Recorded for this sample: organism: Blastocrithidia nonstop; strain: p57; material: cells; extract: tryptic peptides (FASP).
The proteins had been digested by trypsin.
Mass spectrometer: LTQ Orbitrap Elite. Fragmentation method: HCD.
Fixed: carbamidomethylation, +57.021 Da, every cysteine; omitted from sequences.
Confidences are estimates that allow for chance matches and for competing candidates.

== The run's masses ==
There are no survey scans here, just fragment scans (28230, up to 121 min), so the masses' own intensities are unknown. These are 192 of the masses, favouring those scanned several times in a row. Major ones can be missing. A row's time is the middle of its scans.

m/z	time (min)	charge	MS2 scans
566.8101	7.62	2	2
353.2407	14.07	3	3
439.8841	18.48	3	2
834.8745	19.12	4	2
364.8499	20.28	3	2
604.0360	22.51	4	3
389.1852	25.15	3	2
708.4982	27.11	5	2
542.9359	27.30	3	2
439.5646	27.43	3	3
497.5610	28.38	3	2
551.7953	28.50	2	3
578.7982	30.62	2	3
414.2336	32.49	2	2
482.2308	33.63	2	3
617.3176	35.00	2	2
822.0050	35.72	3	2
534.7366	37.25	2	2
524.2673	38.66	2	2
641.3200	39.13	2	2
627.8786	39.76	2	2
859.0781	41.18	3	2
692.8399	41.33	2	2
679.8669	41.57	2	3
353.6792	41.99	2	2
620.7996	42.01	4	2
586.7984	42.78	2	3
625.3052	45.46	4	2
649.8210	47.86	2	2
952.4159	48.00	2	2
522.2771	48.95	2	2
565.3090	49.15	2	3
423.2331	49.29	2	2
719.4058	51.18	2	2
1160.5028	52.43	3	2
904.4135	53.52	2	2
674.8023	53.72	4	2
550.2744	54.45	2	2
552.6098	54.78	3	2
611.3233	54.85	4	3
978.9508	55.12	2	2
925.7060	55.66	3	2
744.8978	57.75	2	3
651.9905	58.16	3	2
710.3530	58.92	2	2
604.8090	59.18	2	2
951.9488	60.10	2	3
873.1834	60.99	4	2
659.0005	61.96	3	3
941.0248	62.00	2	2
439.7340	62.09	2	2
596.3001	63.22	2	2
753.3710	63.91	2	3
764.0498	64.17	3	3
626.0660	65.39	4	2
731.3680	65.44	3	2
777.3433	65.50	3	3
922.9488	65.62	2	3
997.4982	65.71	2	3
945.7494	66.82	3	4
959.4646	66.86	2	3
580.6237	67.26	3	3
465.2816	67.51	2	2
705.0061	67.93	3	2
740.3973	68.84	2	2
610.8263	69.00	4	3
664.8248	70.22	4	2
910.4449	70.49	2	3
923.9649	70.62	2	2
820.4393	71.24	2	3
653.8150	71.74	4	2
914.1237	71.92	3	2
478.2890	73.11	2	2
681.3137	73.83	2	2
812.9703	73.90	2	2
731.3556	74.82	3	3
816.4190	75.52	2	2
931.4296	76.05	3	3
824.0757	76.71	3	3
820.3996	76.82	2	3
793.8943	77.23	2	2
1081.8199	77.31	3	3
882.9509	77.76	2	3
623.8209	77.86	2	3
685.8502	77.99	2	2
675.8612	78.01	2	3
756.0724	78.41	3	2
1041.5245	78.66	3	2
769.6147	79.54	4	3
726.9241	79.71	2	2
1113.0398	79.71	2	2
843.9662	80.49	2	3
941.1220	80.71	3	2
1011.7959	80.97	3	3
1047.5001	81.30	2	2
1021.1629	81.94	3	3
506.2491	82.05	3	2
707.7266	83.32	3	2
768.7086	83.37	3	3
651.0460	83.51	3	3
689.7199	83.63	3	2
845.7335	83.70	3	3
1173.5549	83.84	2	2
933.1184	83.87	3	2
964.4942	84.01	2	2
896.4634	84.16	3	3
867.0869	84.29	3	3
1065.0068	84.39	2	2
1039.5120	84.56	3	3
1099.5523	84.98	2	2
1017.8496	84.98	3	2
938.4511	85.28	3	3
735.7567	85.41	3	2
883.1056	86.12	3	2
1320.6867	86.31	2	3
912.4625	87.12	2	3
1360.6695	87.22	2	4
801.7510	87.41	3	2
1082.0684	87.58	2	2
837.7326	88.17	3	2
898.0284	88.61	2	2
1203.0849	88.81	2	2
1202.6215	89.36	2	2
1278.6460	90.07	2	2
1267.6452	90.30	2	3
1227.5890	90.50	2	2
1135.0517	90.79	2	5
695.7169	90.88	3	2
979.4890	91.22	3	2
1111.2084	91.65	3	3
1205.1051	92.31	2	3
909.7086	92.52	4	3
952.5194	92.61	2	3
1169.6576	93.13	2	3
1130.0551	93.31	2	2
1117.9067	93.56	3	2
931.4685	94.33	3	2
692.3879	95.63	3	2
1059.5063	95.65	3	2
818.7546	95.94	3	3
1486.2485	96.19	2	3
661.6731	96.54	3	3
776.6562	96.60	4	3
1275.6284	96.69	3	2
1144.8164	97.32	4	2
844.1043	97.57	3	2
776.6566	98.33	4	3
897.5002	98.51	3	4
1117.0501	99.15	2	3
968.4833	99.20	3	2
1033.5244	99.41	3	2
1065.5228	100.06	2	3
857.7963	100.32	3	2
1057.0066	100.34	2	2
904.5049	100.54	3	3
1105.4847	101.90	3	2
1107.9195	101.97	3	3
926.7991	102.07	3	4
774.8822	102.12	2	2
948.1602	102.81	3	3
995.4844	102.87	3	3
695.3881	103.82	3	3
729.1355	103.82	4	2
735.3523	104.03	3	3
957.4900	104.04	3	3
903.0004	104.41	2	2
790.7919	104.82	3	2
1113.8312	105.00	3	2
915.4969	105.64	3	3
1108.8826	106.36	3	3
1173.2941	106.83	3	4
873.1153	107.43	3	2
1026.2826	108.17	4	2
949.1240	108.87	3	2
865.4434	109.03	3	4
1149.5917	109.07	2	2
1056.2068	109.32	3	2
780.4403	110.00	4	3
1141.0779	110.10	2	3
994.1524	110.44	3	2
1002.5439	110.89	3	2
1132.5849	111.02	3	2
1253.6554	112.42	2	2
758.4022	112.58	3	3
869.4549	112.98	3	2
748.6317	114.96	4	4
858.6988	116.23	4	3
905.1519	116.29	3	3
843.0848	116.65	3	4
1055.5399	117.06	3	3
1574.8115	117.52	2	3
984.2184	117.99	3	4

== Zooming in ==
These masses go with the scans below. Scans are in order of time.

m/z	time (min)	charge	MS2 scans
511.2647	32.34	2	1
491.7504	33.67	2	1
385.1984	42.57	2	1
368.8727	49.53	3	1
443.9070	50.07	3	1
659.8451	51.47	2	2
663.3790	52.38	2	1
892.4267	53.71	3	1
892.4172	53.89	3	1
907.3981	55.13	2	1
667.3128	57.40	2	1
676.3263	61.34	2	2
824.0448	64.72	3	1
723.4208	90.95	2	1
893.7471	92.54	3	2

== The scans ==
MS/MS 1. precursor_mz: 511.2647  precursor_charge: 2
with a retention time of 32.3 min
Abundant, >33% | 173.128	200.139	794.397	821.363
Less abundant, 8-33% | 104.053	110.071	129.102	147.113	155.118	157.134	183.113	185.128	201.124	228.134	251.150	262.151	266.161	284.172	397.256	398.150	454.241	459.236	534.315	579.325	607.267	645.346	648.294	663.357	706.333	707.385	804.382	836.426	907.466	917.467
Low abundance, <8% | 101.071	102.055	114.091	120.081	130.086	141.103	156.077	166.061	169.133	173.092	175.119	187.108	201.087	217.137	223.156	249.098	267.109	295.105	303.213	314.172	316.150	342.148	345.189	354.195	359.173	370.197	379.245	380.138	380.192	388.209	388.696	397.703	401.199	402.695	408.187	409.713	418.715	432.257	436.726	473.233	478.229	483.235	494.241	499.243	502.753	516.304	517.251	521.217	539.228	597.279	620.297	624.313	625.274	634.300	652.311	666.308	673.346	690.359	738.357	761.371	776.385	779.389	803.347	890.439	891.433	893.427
First choice: NLMEHIHK
Match probability: 0.99
Peak labels:
imm(E): 102.055
imm(M): 104.053
imm(H): 110.071
y_1-18: 129.102
y_1-17: 130.086
y_1: 147.113
a_2: 200.139
int HI-28: 223.156
b_2: 228.134
int EH-18: 249.098
int HI: 251.150
y_2-18: 266.161
int EH: 267.109
y_2: 284.172
b_3-17: 342.148
b_3: 359.173
y_3-18: 379.245
int MEH-18: 380.138
int EHI: 380.192
int HIH: 388.209
y_6-18^2: 388.696
y_3: 397.256
y_6^2: 397.703
int MEH: 398.150
y_7^2: 454.241
precursor-17^2: 502.753
y_4-18: 516.304
int EHIH: 517.251
y_4: 534.315
a_5: 597.279
b_5-18: 607.267
b_5: 625.274
y_5-18: 645.346
y_5: 663.357
b_6: 738.357
y_6-18: 776.385
y_6: 794.397

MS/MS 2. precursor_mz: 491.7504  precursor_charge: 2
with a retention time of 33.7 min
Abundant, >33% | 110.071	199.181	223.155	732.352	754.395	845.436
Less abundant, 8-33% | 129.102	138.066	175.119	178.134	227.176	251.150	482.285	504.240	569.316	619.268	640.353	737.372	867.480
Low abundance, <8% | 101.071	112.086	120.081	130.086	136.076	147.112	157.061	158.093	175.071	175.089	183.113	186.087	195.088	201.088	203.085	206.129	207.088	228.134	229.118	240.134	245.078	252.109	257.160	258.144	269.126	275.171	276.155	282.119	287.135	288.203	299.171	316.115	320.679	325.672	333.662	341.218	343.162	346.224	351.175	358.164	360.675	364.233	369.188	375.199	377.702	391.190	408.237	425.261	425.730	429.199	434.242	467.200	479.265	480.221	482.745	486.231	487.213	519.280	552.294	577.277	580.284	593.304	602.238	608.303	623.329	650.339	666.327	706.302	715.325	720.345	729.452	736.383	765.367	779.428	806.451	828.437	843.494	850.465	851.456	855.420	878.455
First choice: HILDEAER
Match probability: 0.99
Peak labels:
imm(H): 110.071
imm(R-17): 112.086
y_1-17: 158.093
y_1: 175.119
int IL-28: 199.181
int EA: 201.088
a_2: 223.155
int IL: 227.176
int LD: 229.118
b_4^2: 240.134
int DE: 245.078
b_2: 251.150
y_2-17: 287.135
int DEA: 316.115
b_3-18: 346.224
y_6-17^2: 358.164
b_3: 364.233
y_3: 375.199
int LDEA: 429.199
b_4: 479.265
precursor-18^2: 482.745
y_4-18: 486.231
y_4-17: 487.213
y_4: 504.240
y_5-17: 602.238
b_5: 608.303
y_5: 619.268
y_6-17: 715.325
y_6: 732.352
y_7: 845.436

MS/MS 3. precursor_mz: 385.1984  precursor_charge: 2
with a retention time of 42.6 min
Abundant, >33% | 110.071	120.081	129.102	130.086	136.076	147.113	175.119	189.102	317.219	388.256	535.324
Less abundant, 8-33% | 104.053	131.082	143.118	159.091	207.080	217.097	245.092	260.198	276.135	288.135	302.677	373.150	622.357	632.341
First choice: M[Oxidation]SFAGLK
Match probability: 0.50
Could also be: M[Oxidation]SFAGIK [0.50]
Peak labels for the leading candidate:
imm(M): 104.053
imm(F): 120.081
y_1-18: 129.102
y_1-17: 130.086
y_1: 147.113
a_2: 207.080
y_2: 260.198
int FAG: 276.135
y_6-18^2: 302.677
y_3: 317.219
y_4: 388.256
y_5: 535.324
y_6: 622.357

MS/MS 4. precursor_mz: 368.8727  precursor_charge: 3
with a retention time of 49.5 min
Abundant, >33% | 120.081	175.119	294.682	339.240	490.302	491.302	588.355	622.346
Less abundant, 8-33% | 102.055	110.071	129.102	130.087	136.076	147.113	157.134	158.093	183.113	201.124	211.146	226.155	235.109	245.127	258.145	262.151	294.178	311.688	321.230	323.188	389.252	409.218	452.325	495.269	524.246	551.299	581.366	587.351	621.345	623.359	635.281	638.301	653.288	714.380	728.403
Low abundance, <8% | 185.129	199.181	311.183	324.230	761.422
First choice: KPIIEDFSR
Match probability: 0.98
Peak labels:
imm(E): 102.055
imm(F): 120.081
y_1-17: 158.093
y_1: 175.119
b_2: 226.155
y_2-17: 245.127
y_2: 262.151
b_3-18: 321.230
int PII: 324.230
b_3: 339.240
y_3: 409.218
b_4: 452.325
y_4: 524.246
b_5: 581.366
y_5-18: 635.281
y_5: 653.288

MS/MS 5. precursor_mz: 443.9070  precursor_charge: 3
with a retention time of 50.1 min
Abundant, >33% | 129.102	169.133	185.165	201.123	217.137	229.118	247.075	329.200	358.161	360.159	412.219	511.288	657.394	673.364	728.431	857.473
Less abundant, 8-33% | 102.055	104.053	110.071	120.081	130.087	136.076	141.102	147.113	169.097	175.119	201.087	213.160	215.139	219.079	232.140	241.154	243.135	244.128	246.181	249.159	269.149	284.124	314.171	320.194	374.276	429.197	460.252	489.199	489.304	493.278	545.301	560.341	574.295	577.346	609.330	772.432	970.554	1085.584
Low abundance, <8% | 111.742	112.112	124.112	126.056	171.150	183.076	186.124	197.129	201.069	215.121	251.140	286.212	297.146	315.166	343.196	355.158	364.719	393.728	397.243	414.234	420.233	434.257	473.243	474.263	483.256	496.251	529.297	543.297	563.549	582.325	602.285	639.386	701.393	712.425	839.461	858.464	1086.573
First choice: IMDLEAPADKVK
Match probability: 0.99
Peak labels:
imm(E): 102.055
imm(M): 104.053
y_1-18: 129.102
y_1-17: 130.087
y_1: 147.113
a_2: 217.137
y_2: 246.181
int PAD: 284.124
int LEA: 314.171
int ADK: 315.166
y_6-18^2: 320.194
y_6^2: 329.200
int DKV: 343.196
int DLE: 358.161
b_3: 360.159
y_7^2: 364.719
y_3: 374.276
int PADK: 412.219
int ADKV: 414.234
y_8-18^2: 420.233
int DLEA: 429.197
b_4: 473.243
int MDLE: 489.199
y_4: 489.304
int PADKV: 511.288
y_10^2: 543.297
y_5: 560.341
b_5: 602.285
y_6-18: 639.386
y_6: 657.394
y_7: 728.431
y_8-18: 839.461
y_8: 857.473
y_9: 970.554
y_10: 1085.584

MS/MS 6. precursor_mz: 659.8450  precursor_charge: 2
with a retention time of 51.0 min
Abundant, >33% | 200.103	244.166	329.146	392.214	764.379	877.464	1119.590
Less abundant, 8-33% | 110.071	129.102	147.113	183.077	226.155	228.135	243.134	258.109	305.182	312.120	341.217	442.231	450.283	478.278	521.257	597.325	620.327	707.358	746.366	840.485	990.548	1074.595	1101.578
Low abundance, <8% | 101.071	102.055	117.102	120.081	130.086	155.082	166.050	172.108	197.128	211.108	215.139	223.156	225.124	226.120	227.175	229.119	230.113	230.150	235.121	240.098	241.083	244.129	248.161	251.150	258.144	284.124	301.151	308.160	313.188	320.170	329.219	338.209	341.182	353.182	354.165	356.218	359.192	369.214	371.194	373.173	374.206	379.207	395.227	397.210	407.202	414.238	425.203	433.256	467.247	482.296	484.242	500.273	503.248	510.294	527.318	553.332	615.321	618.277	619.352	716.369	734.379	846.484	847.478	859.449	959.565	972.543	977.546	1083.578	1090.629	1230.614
First choice: AQELLSSVEGGTK
Match probability: 0.99
Peak labels:
imm(Q): 101.071
imm(E): 102.055
y_1-18: 129.102
y_1-17: 130.086
y_1: 147.113
a_2: 172.108
b_2-17: 183.077
b_2: 200.103
int VE-18: 211.108
int EL-28: 215.139
int EL-18: 225.124
int LL: 227.175
int VE: 229.119
int QE-28: 230.113
y_2-18: 230.150
int QE-18: 240.098
int EL: 243.134
y_2: 248.161
int QE: 258.109
a_3: 301.151
y_3: 305.182
b_3-17: 312.120
b_3: 329.146
int ELL-18: 338.209
int QEL-18: 353.182
int ELL: 356.218
int QEL: 371.194
int SVEG: 373.173
a_4: 414.238
b_4-17: 425.203
b_4: 442.231
y_12-18^2: 615.321
y_8-18: 746.366
y_8: 764.379
y_9-18: 859.449
y_9: 877.464
y_10-18: 972.543
y_10: 990.548
y_11-18: 1101.578
y_11: 1119.590
y_12-17: 1230.614

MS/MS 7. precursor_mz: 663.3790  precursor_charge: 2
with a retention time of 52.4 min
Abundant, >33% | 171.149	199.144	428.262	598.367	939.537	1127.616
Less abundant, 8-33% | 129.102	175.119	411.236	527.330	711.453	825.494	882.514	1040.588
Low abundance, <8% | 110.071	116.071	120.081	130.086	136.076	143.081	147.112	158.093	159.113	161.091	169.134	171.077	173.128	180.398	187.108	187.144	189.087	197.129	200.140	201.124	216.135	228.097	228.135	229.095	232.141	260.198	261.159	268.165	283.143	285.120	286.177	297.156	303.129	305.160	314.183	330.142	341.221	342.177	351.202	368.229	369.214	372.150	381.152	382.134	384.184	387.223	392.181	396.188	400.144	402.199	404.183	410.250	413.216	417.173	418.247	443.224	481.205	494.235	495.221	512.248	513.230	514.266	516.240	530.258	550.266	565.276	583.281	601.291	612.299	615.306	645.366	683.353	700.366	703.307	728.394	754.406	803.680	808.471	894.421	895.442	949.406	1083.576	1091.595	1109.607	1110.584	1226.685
First choice: VVSTGGNIAVPVGR
Match probability: 0.99
Peak labels:
y_1-17: 158.093
int VS-28: 159.113
int ST-28: 161.091
int VP-28: 169.134
int ST-18: 171.077
a_2: 171.149
y_1: 175.119
int VS: 187.108
int ST: 189.087
int VP: 197.129
b_2: 199.144
int NI-28: 200.140
int NI: 228.135
int GGN: 229.095
y_2: 232.141
b_3-18: 268.165
b_3: 286.177
int STGG: 303.129
y_3-17: 314.183
int TGGN: 330.142
int GGNI: 342.177
b_4-18: 369.214
b_4: 387.223
y_4-18: 410.250
y_4-17: 411.236
y_4: 428.262
y_5: 527.330
y_6: 598.367
b_7: 615.306
y_7: 711.453
b_8: 728.394
y_8-17: 808.471
y_8: 825.494
y_9: 882.514
y_10: 939.537
y_11: 1040.588
y_12-18: 1109.607
y_12-17: 1110.584
y_12: 1127.616
y_13: 1226.685

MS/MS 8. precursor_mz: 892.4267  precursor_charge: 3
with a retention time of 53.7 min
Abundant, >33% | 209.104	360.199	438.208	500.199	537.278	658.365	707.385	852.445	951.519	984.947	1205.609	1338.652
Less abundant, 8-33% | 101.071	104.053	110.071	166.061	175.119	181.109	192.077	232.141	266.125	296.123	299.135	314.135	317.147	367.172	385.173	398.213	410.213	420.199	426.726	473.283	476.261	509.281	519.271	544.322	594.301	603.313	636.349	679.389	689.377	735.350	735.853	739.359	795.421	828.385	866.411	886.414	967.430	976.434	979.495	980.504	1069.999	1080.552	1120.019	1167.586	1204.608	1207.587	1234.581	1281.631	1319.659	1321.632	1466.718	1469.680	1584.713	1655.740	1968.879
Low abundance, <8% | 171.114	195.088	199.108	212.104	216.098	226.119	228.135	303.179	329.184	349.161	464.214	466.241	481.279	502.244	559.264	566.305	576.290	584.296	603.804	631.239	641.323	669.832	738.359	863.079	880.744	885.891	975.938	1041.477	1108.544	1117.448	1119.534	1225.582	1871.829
First choice: AHGTAVGLPTDADMGNSEVGHNALGAGR
Match probability: 0.99
Peak labels:
imm(M): 104.053
imm(H): 110.071
int AV: 171.114
y_1: 175.119
a_2: 181.109
int HG: 195.088
int PT: 199.108
b_2: 209.104
int AVG: 228.135
y_2: 232.141
b_3: 266.125
int PTD-18: 296.123
y_3: 303.179
int PTD: 314.135
int GTAV: 329.184
b_4-18: 349.161
y_4: 360.199
b_4: 367.172
int PTDA: 385.173
y_8^2: 398.213
a_5: 410.213
b_5-18: 420.199
y_9^2: 426.726
b_5: 438.208
y_5: 473.283
y_10^2: 476.261
int PTDAD: 500.199
a_6: 509.281
b_6-18: 519.271
b_6: 537.278
y_6: 544.322
a_7: 566.305
b_7-18: 576.290
y_12^2: 584.296
b_7: 594.301
int PTDADM: 631.239
y_13^2: 641.323
y_7: 658.365
y_14^2: 669.832
a_8: 679.389
b_8-18: 689.377
b_8: 707.385
y_15^2: 735.350
y_15^2 isotope: 735.853
y_8: 795.421
y_17^2: 828.385
y_9: 852.445
y_18^2: 885.891
precursor-18^3: 886.414
y_10: 951.519
y_20-18^2: 975.938
y_20-17^2: 976.434
y_20^2: 984.947
y_22^2: 1069.999
y_11: 1080.552
y_23^2: 1119.534
y_12: 1167.586
y_26-17^2: 1225.582
y_13: 1281.631
y_14-17: 1321.632
y_14: 1338.652
y_15: 1469.680
y_16: 1584.713
y_19: 1871.829
y_20: 1968.879

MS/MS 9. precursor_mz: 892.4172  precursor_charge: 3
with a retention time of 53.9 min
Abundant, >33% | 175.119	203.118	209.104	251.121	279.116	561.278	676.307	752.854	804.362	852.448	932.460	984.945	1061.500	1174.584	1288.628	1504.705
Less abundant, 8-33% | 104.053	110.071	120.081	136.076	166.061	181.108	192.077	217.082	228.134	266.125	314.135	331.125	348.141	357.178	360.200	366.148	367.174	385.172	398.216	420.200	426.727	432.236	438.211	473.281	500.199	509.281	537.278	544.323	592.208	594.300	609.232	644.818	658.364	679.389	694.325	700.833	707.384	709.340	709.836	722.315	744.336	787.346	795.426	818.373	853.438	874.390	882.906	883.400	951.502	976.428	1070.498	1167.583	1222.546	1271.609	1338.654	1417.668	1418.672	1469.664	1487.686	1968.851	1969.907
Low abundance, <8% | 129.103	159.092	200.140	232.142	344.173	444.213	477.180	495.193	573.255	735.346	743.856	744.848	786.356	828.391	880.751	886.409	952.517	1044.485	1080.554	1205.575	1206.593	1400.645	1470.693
The same precursor as scan 8 and at about the same time. Shared peaks include scan 8's y_11, y_12, y_14, y_15, y_15^2, y_17^2, y_20 and y_20^2.
First choice: AHGTAVGLPTDADMGNSEVGHNALGAGR
Match probability: 0.90
Peak labels:
imm(M): 104.053
imm(H): 110.071
y_1: 175.119
a_2: 181.108
b_2: 209.104
int AVG: 228.134
y_2: 232.142
b_3: 266.125
int PTD: 314.135
int NSE: 331.125
y_4: 360.200
b_4: 367.174
int PTDA: 385.172
y_8^2: 398.216
b_5-18: 420.200
y_9^2: 426.727
b_5: 438.211
y_5: 473.281
int PTDAD: 500.199
a_6: 509.281
b_6: 537.278
y_6: 544.323
b_7: 594.300
y_7: 658.364
a_8: 679.389
b_8: 707.384
y_15^2: 735.346
y_8: 795.426
y_17^2: 828.391
y_9: 852.448
precursor-18^3: 886.409
y_10: 951.502
y_20-17^2: 976.428
y_20^2: 984.945
y_22-17^2: 1061.500
y_11: 1080.554
y_12: 1167.583
y_25^2: 1205.575
b_13: 1206.593
b_26^2: 1222.546
y_14: 1338.654
y_15: 1469.664
y_20: 1968.851

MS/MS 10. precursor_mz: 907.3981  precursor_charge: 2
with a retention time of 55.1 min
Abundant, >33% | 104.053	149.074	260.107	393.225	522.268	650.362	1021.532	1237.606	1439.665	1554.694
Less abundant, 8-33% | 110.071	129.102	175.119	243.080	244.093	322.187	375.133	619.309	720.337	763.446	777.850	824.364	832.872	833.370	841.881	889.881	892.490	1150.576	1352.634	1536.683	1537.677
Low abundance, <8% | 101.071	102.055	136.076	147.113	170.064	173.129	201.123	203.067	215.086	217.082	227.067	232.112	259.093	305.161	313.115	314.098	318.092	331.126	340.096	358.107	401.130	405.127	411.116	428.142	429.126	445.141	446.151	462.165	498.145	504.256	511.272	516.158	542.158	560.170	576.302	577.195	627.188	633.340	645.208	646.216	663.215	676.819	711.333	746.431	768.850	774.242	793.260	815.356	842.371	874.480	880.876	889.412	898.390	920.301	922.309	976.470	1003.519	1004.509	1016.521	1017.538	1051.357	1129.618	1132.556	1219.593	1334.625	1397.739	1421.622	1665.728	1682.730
First choice: MQDSDSEEEIKEAFR
Match probability: 0.99
Peak labels:
imm(Q): 101.071
imm(E): 102.055
imm(M): 104.053
y_1: 175.119
int DS: 203.067
int SE: 217.082
a_2: 232.112
b_2-17: 243.080
int QD: 244.093
int EE: 259.093
b_2: 260.107
y_2-17: 305.161
int QDS-18: 313.115
int DSD: 318.092
y_2: 322.187
int QDS: 331.126
b_3-17: 358.107
b_3: 375.133
y_3: 393.225
int DSDS: 405.127
b_4-17: 445.141
int QDSD: 446.151
b_4: 462.165
y_4-18: 504.256
y_8^2: 511.272
y_4: 522.268
b_5-17: 560.170
b_5: 577.195
y_10^2: 619.309
y_5-17: 633.340
b_6-18: 646.216
y_5: 650.362
y_11^2: 676.819
y_12-18^2: 711.333
y_12^2: 720.337
y_6: 763.446
y_13-18^2: 768.850
y_13^2: 777.850
b_7: 793.260
y_14-18^2: 832.872
y_14-17^2: 833.370
y_14^2: 841.881
y_7-18: 874.480
y_7: 892.490
precursor-18^2: 898.390
b_8: 922.309
y_8-18: 1003.519
y_8-17: 1004.509
y_8: 1021.532
b_9: 1051.357
y_9-18: 1132.556
y_9: 1150.576
y_10-18: 1219.593
y_10: 1237.606
y_11-18: 1334.625
y_11: 1352.634
y_12: 1439.665
y_13-18: 1536.683
y_13-17: 1537.677
y_13: 1554.694
y_14-17: 1665.728

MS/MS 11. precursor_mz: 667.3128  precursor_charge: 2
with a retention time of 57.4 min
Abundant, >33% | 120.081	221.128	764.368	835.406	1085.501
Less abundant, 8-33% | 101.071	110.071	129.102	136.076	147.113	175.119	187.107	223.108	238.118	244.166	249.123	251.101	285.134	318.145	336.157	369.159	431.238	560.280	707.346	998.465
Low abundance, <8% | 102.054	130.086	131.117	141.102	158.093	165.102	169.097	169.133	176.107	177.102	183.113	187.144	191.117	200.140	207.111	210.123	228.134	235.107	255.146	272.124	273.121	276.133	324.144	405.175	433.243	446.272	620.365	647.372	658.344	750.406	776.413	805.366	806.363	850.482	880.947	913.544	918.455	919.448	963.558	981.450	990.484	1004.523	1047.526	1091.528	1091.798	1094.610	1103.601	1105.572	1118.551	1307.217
First choice: TFSYAGFEQQR
Match probability: 0.99
Peak labels:
imm(Q): 101.071
imm(E): 102.054
imm(F): 120.081
imm(Y): 136.076
y_1-17: 158.093
y_1: 175.119
int FS-28: 207.111
a_2: 221.128
int SY-28: 223.108
int FS: 235.107
b_2: 249.123
int SY: 251.101
int AGF: 276.133
b_3-18: 318.145
b_3: 336.157
int FEQ: 405.175
y_3: 431.238
y_4: 560.280
y_5: 707.346
y_6: 764.368
y_7: 835.406
y_8-17: 981.450
y_8: 998.465
y_9: 1085.501

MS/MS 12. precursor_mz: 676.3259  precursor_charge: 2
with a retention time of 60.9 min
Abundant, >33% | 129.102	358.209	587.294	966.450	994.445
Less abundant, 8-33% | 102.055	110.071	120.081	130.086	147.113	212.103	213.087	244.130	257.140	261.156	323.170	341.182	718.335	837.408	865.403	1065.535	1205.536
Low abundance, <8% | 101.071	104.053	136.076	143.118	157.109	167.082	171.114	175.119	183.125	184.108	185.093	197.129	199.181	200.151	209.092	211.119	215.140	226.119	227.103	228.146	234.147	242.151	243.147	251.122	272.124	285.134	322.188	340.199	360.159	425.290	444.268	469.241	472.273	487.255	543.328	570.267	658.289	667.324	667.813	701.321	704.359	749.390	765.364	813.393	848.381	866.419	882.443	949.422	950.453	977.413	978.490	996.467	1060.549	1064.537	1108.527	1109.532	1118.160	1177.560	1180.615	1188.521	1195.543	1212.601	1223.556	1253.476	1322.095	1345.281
First choice: RAPFDMFEPNK
Match probability: 0.99
Peak labels:
imm(E): 102.055
imm(M): 104.053
imm(F): 120.081
y_1-18: 129.102
y_1-17: 130.086
y_1: 147.113
int PN-28: 184.108
a_2: 200.151
int EP-18: 209.092
b_2-17: 211.119
int PN: 212.103
int EP: 227.103
b_2: 228.146
y_2-18: 243.147
y_2-17: 244.130
y_2: 261.156
y_3-18: 340.199
y_3-17: 341.182
y_3: 358.209
y_4-18: 469.241
y_4: 487.255
b_5-17: 570.267
b_5: 587.294
precursor-18^2: 667.324
precursor-17^2: 667.813
b_6: 718.335
y_6: 765.364
a_7: 837.408
b_7-17: 848.381
b_7: 865.403
a_8: 966.450
b_8-17: 977.413
b_8: 994.445
b_10-17: 1188.521
y_10: 1195.543
b_10: 1205.536

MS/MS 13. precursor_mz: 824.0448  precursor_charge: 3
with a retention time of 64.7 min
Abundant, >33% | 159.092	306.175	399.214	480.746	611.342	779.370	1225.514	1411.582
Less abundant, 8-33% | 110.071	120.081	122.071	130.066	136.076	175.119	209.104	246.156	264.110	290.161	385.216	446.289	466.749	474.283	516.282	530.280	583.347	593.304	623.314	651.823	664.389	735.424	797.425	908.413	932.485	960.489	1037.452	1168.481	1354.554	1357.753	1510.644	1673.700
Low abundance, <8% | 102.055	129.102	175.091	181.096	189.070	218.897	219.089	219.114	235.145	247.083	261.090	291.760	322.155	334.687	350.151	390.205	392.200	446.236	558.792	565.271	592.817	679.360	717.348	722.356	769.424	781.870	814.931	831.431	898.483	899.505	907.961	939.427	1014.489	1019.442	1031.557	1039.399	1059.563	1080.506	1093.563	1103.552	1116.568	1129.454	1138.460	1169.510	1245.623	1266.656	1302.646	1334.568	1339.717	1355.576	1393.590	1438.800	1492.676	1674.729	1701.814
First choice: RAFVHWYVGEGMEEGEFAEAR
Match probability: 0.99
Peak labels:
imm(E): 102.055
imm(H): 110.071
imm(F): 120.081
imm(Y): 136.076
imm(W): 159.092
y_1: 175.119
int GM: 189.070
int AF: 219.114
y_2: 246.156
int ME: 261.090
b_5^2: 306.175
int WY-28: 322.155
int WY: 350.151
b_6-18^2: 390.205
b_6^2: 399.214
y_4: 446.236
a_4: 446.289
b_4: 474.283
b_7^2: 480.746
b_8^2: 530.280
b_9^2: 558.792
a_5: 583.347
y_5: 593.304
b_5: 611.342
b_10^2: 623.314
b_11^2: 651.823
b_12^2: 717.348
y_6: 722.356
a_6: 769.424
y_7: 779.370
b_13^2: 781.870
b_6: 797.425
y_8: 908.413
a_7: 932.485
b_16^2: 939.427
b_7: 960.489
y_9-18: 1019.442
a_8: 1031.557
y_9: 1037.452
b_8: 1059.563
b_9: 1116.568
y_10: 1168.481
y_11: 1225.514
b_10: 1245.623
b_11: 1302.646
y_12: 1354.554
y_13-18: 1393.590
y_13: 1411.582
y_14: 1510.644
y_15: 1673.700
b_14-17: 1674.729

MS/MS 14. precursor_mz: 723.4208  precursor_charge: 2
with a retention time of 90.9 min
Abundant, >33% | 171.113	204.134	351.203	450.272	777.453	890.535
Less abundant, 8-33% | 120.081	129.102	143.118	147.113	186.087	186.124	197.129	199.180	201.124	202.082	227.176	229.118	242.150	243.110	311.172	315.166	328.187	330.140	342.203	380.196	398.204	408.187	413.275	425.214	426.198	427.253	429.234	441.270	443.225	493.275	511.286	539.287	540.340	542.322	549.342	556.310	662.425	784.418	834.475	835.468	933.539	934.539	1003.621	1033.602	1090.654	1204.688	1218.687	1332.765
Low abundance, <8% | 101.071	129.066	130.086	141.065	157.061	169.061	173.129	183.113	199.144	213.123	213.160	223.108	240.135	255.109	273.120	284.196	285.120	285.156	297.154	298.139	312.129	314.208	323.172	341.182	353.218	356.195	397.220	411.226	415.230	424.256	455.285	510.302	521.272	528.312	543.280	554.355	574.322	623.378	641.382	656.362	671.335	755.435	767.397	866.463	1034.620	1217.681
First choice: LGANSLLDIVVFGK
Match probability: 0.99
Peak labels:
int GA-28: 101.071
imm(F): 120.081
int GA: 129.066
y_1-18: 129.102
y_1-17: 130.086
a_2: 143.118
y_1: 147.113
b_2: 171.113
int SL-28: 173.129
int SL-18: 183.113
int AN: 186.087
y_2-18: 186.124
int VV: 199.144
int LL-28: 199.180
int SL: 201.124
int NS: 202.082
y_2: 204.134
int IV: 213.160
int LL: 227.176
int LD: 229.118
b_3: 242.150
int GAN: 243.110
int ANS-18: 255.109
int ANS: 273.120
int NSL-18: 297.154
int SLL: 314.208
int NSL: 315.166
int DIV: 328.187
int GANS: 330.140
int LLD: 342.203
y_3: 351.203
b_4: 356.195
a_5: 415.230
b_5-18: 425.214
b_5-17: 426.198
int DIVV: 427.253
int SLLD: 429.234
int LDIV: 441.270
b_5: 443.225
y_4: 450.272
int LLDI: 455.285
a_6: 528.312
b_6-17: 539.287
y_5: 549.342
b_6: 556.310
y_6: 662.425
b_8-17: 767.397
y_7: 777.453
b_8: 784.418
y_8: 890.535
y_9: 1003.621
y_10: 1090.654
y_11: 1204.688
y_13: 1332.765

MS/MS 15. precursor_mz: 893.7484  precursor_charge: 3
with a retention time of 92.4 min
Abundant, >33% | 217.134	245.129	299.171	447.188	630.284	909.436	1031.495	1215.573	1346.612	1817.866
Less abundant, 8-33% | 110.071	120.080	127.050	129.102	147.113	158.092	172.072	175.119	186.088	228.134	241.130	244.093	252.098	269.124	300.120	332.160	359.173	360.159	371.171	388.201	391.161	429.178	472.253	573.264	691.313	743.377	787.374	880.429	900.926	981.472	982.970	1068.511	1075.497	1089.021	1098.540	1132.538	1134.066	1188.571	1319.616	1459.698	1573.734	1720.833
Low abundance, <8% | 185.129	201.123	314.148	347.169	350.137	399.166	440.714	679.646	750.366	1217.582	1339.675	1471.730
First choice: GNPFSDPFPFNLM[Oxidation]FATHIGPEGDR
Match probability: 0.98
Peak labels:
imm(H): 110.071
imm(F): 120.080
y_1-17: 158.092
b_2: 172.072
y_1: 175.119
int PF-28: 217.134
int NL: 228.134
a_3: 241.130
int PF: 245.129
b_3-17: 252.098
b_3: 269.124
int SDP: 300.120
int PFS-18: 314.148
int PFS: 332.160
y_3: 347.169
int FSD: 350.137
int NPF: 359.173
b_4-17: 399.166
y_8^2: 440.714
int PFSD: 447.188
int PFNL: 472.253
y_5: 573.264
y_6: 630.284
int PFSDPF: 691.313
y_7: 743.377
y_14^2: 787.374
y_8: 880.429
y_16-17^2: 900.926
y_16^2: 909.436
y_9: 981.472
y_17^2: 982.970
y_18^2: 1031.495
y_19^2: 1089.021
y_20^2: 1132.538
y_12: 1346.612
y_13: 1459.698
y_14: 1573.734
y_15: 1720.833
y_16: 1817.866

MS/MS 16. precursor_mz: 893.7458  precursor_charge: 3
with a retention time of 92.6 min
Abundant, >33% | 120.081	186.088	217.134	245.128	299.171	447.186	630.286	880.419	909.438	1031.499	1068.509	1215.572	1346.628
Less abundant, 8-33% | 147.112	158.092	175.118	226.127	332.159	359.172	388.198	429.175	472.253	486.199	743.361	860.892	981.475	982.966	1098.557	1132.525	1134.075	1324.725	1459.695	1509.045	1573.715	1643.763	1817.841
Same precursor as scan 15 and at about the same time. Shared peaks include that scan's y_12, y_13, y_14, y_16, y_16^2, y_17^2, y_18^2 and y_20^2.
First choice: GNPFSDPFPFNLM[Oxidation]FATHIGPEGDR
Match probability: 0.85
Could also be: GNPFSDPFPFNLMFATH[Oxidation]IGPEGDR [0.15]
Peak labels for the leading candidate:
imm(F): 120.081
y_1-17: 158.092
y_1: 175.118
int PF-28: 217.134
int PF: 245.128
int PFS: 332.159
int NPF: 359.172
int PFSD: 447.186
int PFNL: 472.253
b_5-17: 486.199
y_6: 630.286
y_7: 743.361
y_15^2: 860.892
y_8: 880.419
y_16^2: 909.438
y_9: 981.475
y_17^2: 982.966
y_18^2: 1031.499
y_20^2: 1132.525
y_12: 1346.628
y_13: 1459.695
y_14: 1573.715
y_16: 1817.841

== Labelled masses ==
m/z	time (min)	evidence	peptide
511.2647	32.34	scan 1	NLMEHIHK
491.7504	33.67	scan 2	HILDEAER
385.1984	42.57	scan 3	M[Oxidation]SFAGLK (I or L uncertain)
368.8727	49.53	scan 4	KPIIEDFSR
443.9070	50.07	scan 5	IMDLEAPADKVK
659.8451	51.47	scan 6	AQELLSSVEGGTK
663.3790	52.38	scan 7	VVSTGGNIAVPVGR
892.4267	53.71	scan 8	AHGTAVGLPTDADMGNSEVGHNALGAGR
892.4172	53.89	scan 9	AHGTAVGLPTDADMGNSEVGHNALGAGR
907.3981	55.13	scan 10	MQDSDSEEEIKEAFR
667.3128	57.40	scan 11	TFSYAGFEQQR
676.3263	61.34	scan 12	RAPFDMFEPNK
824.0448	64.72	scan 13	RAFVHWYVGEGMEEGEFAEAR
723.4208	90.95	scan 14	LGANSLLDIVVFGK
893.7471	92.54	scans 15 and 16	GNPFSDPFPFNLM[Oxidation]FATHIGPEGDR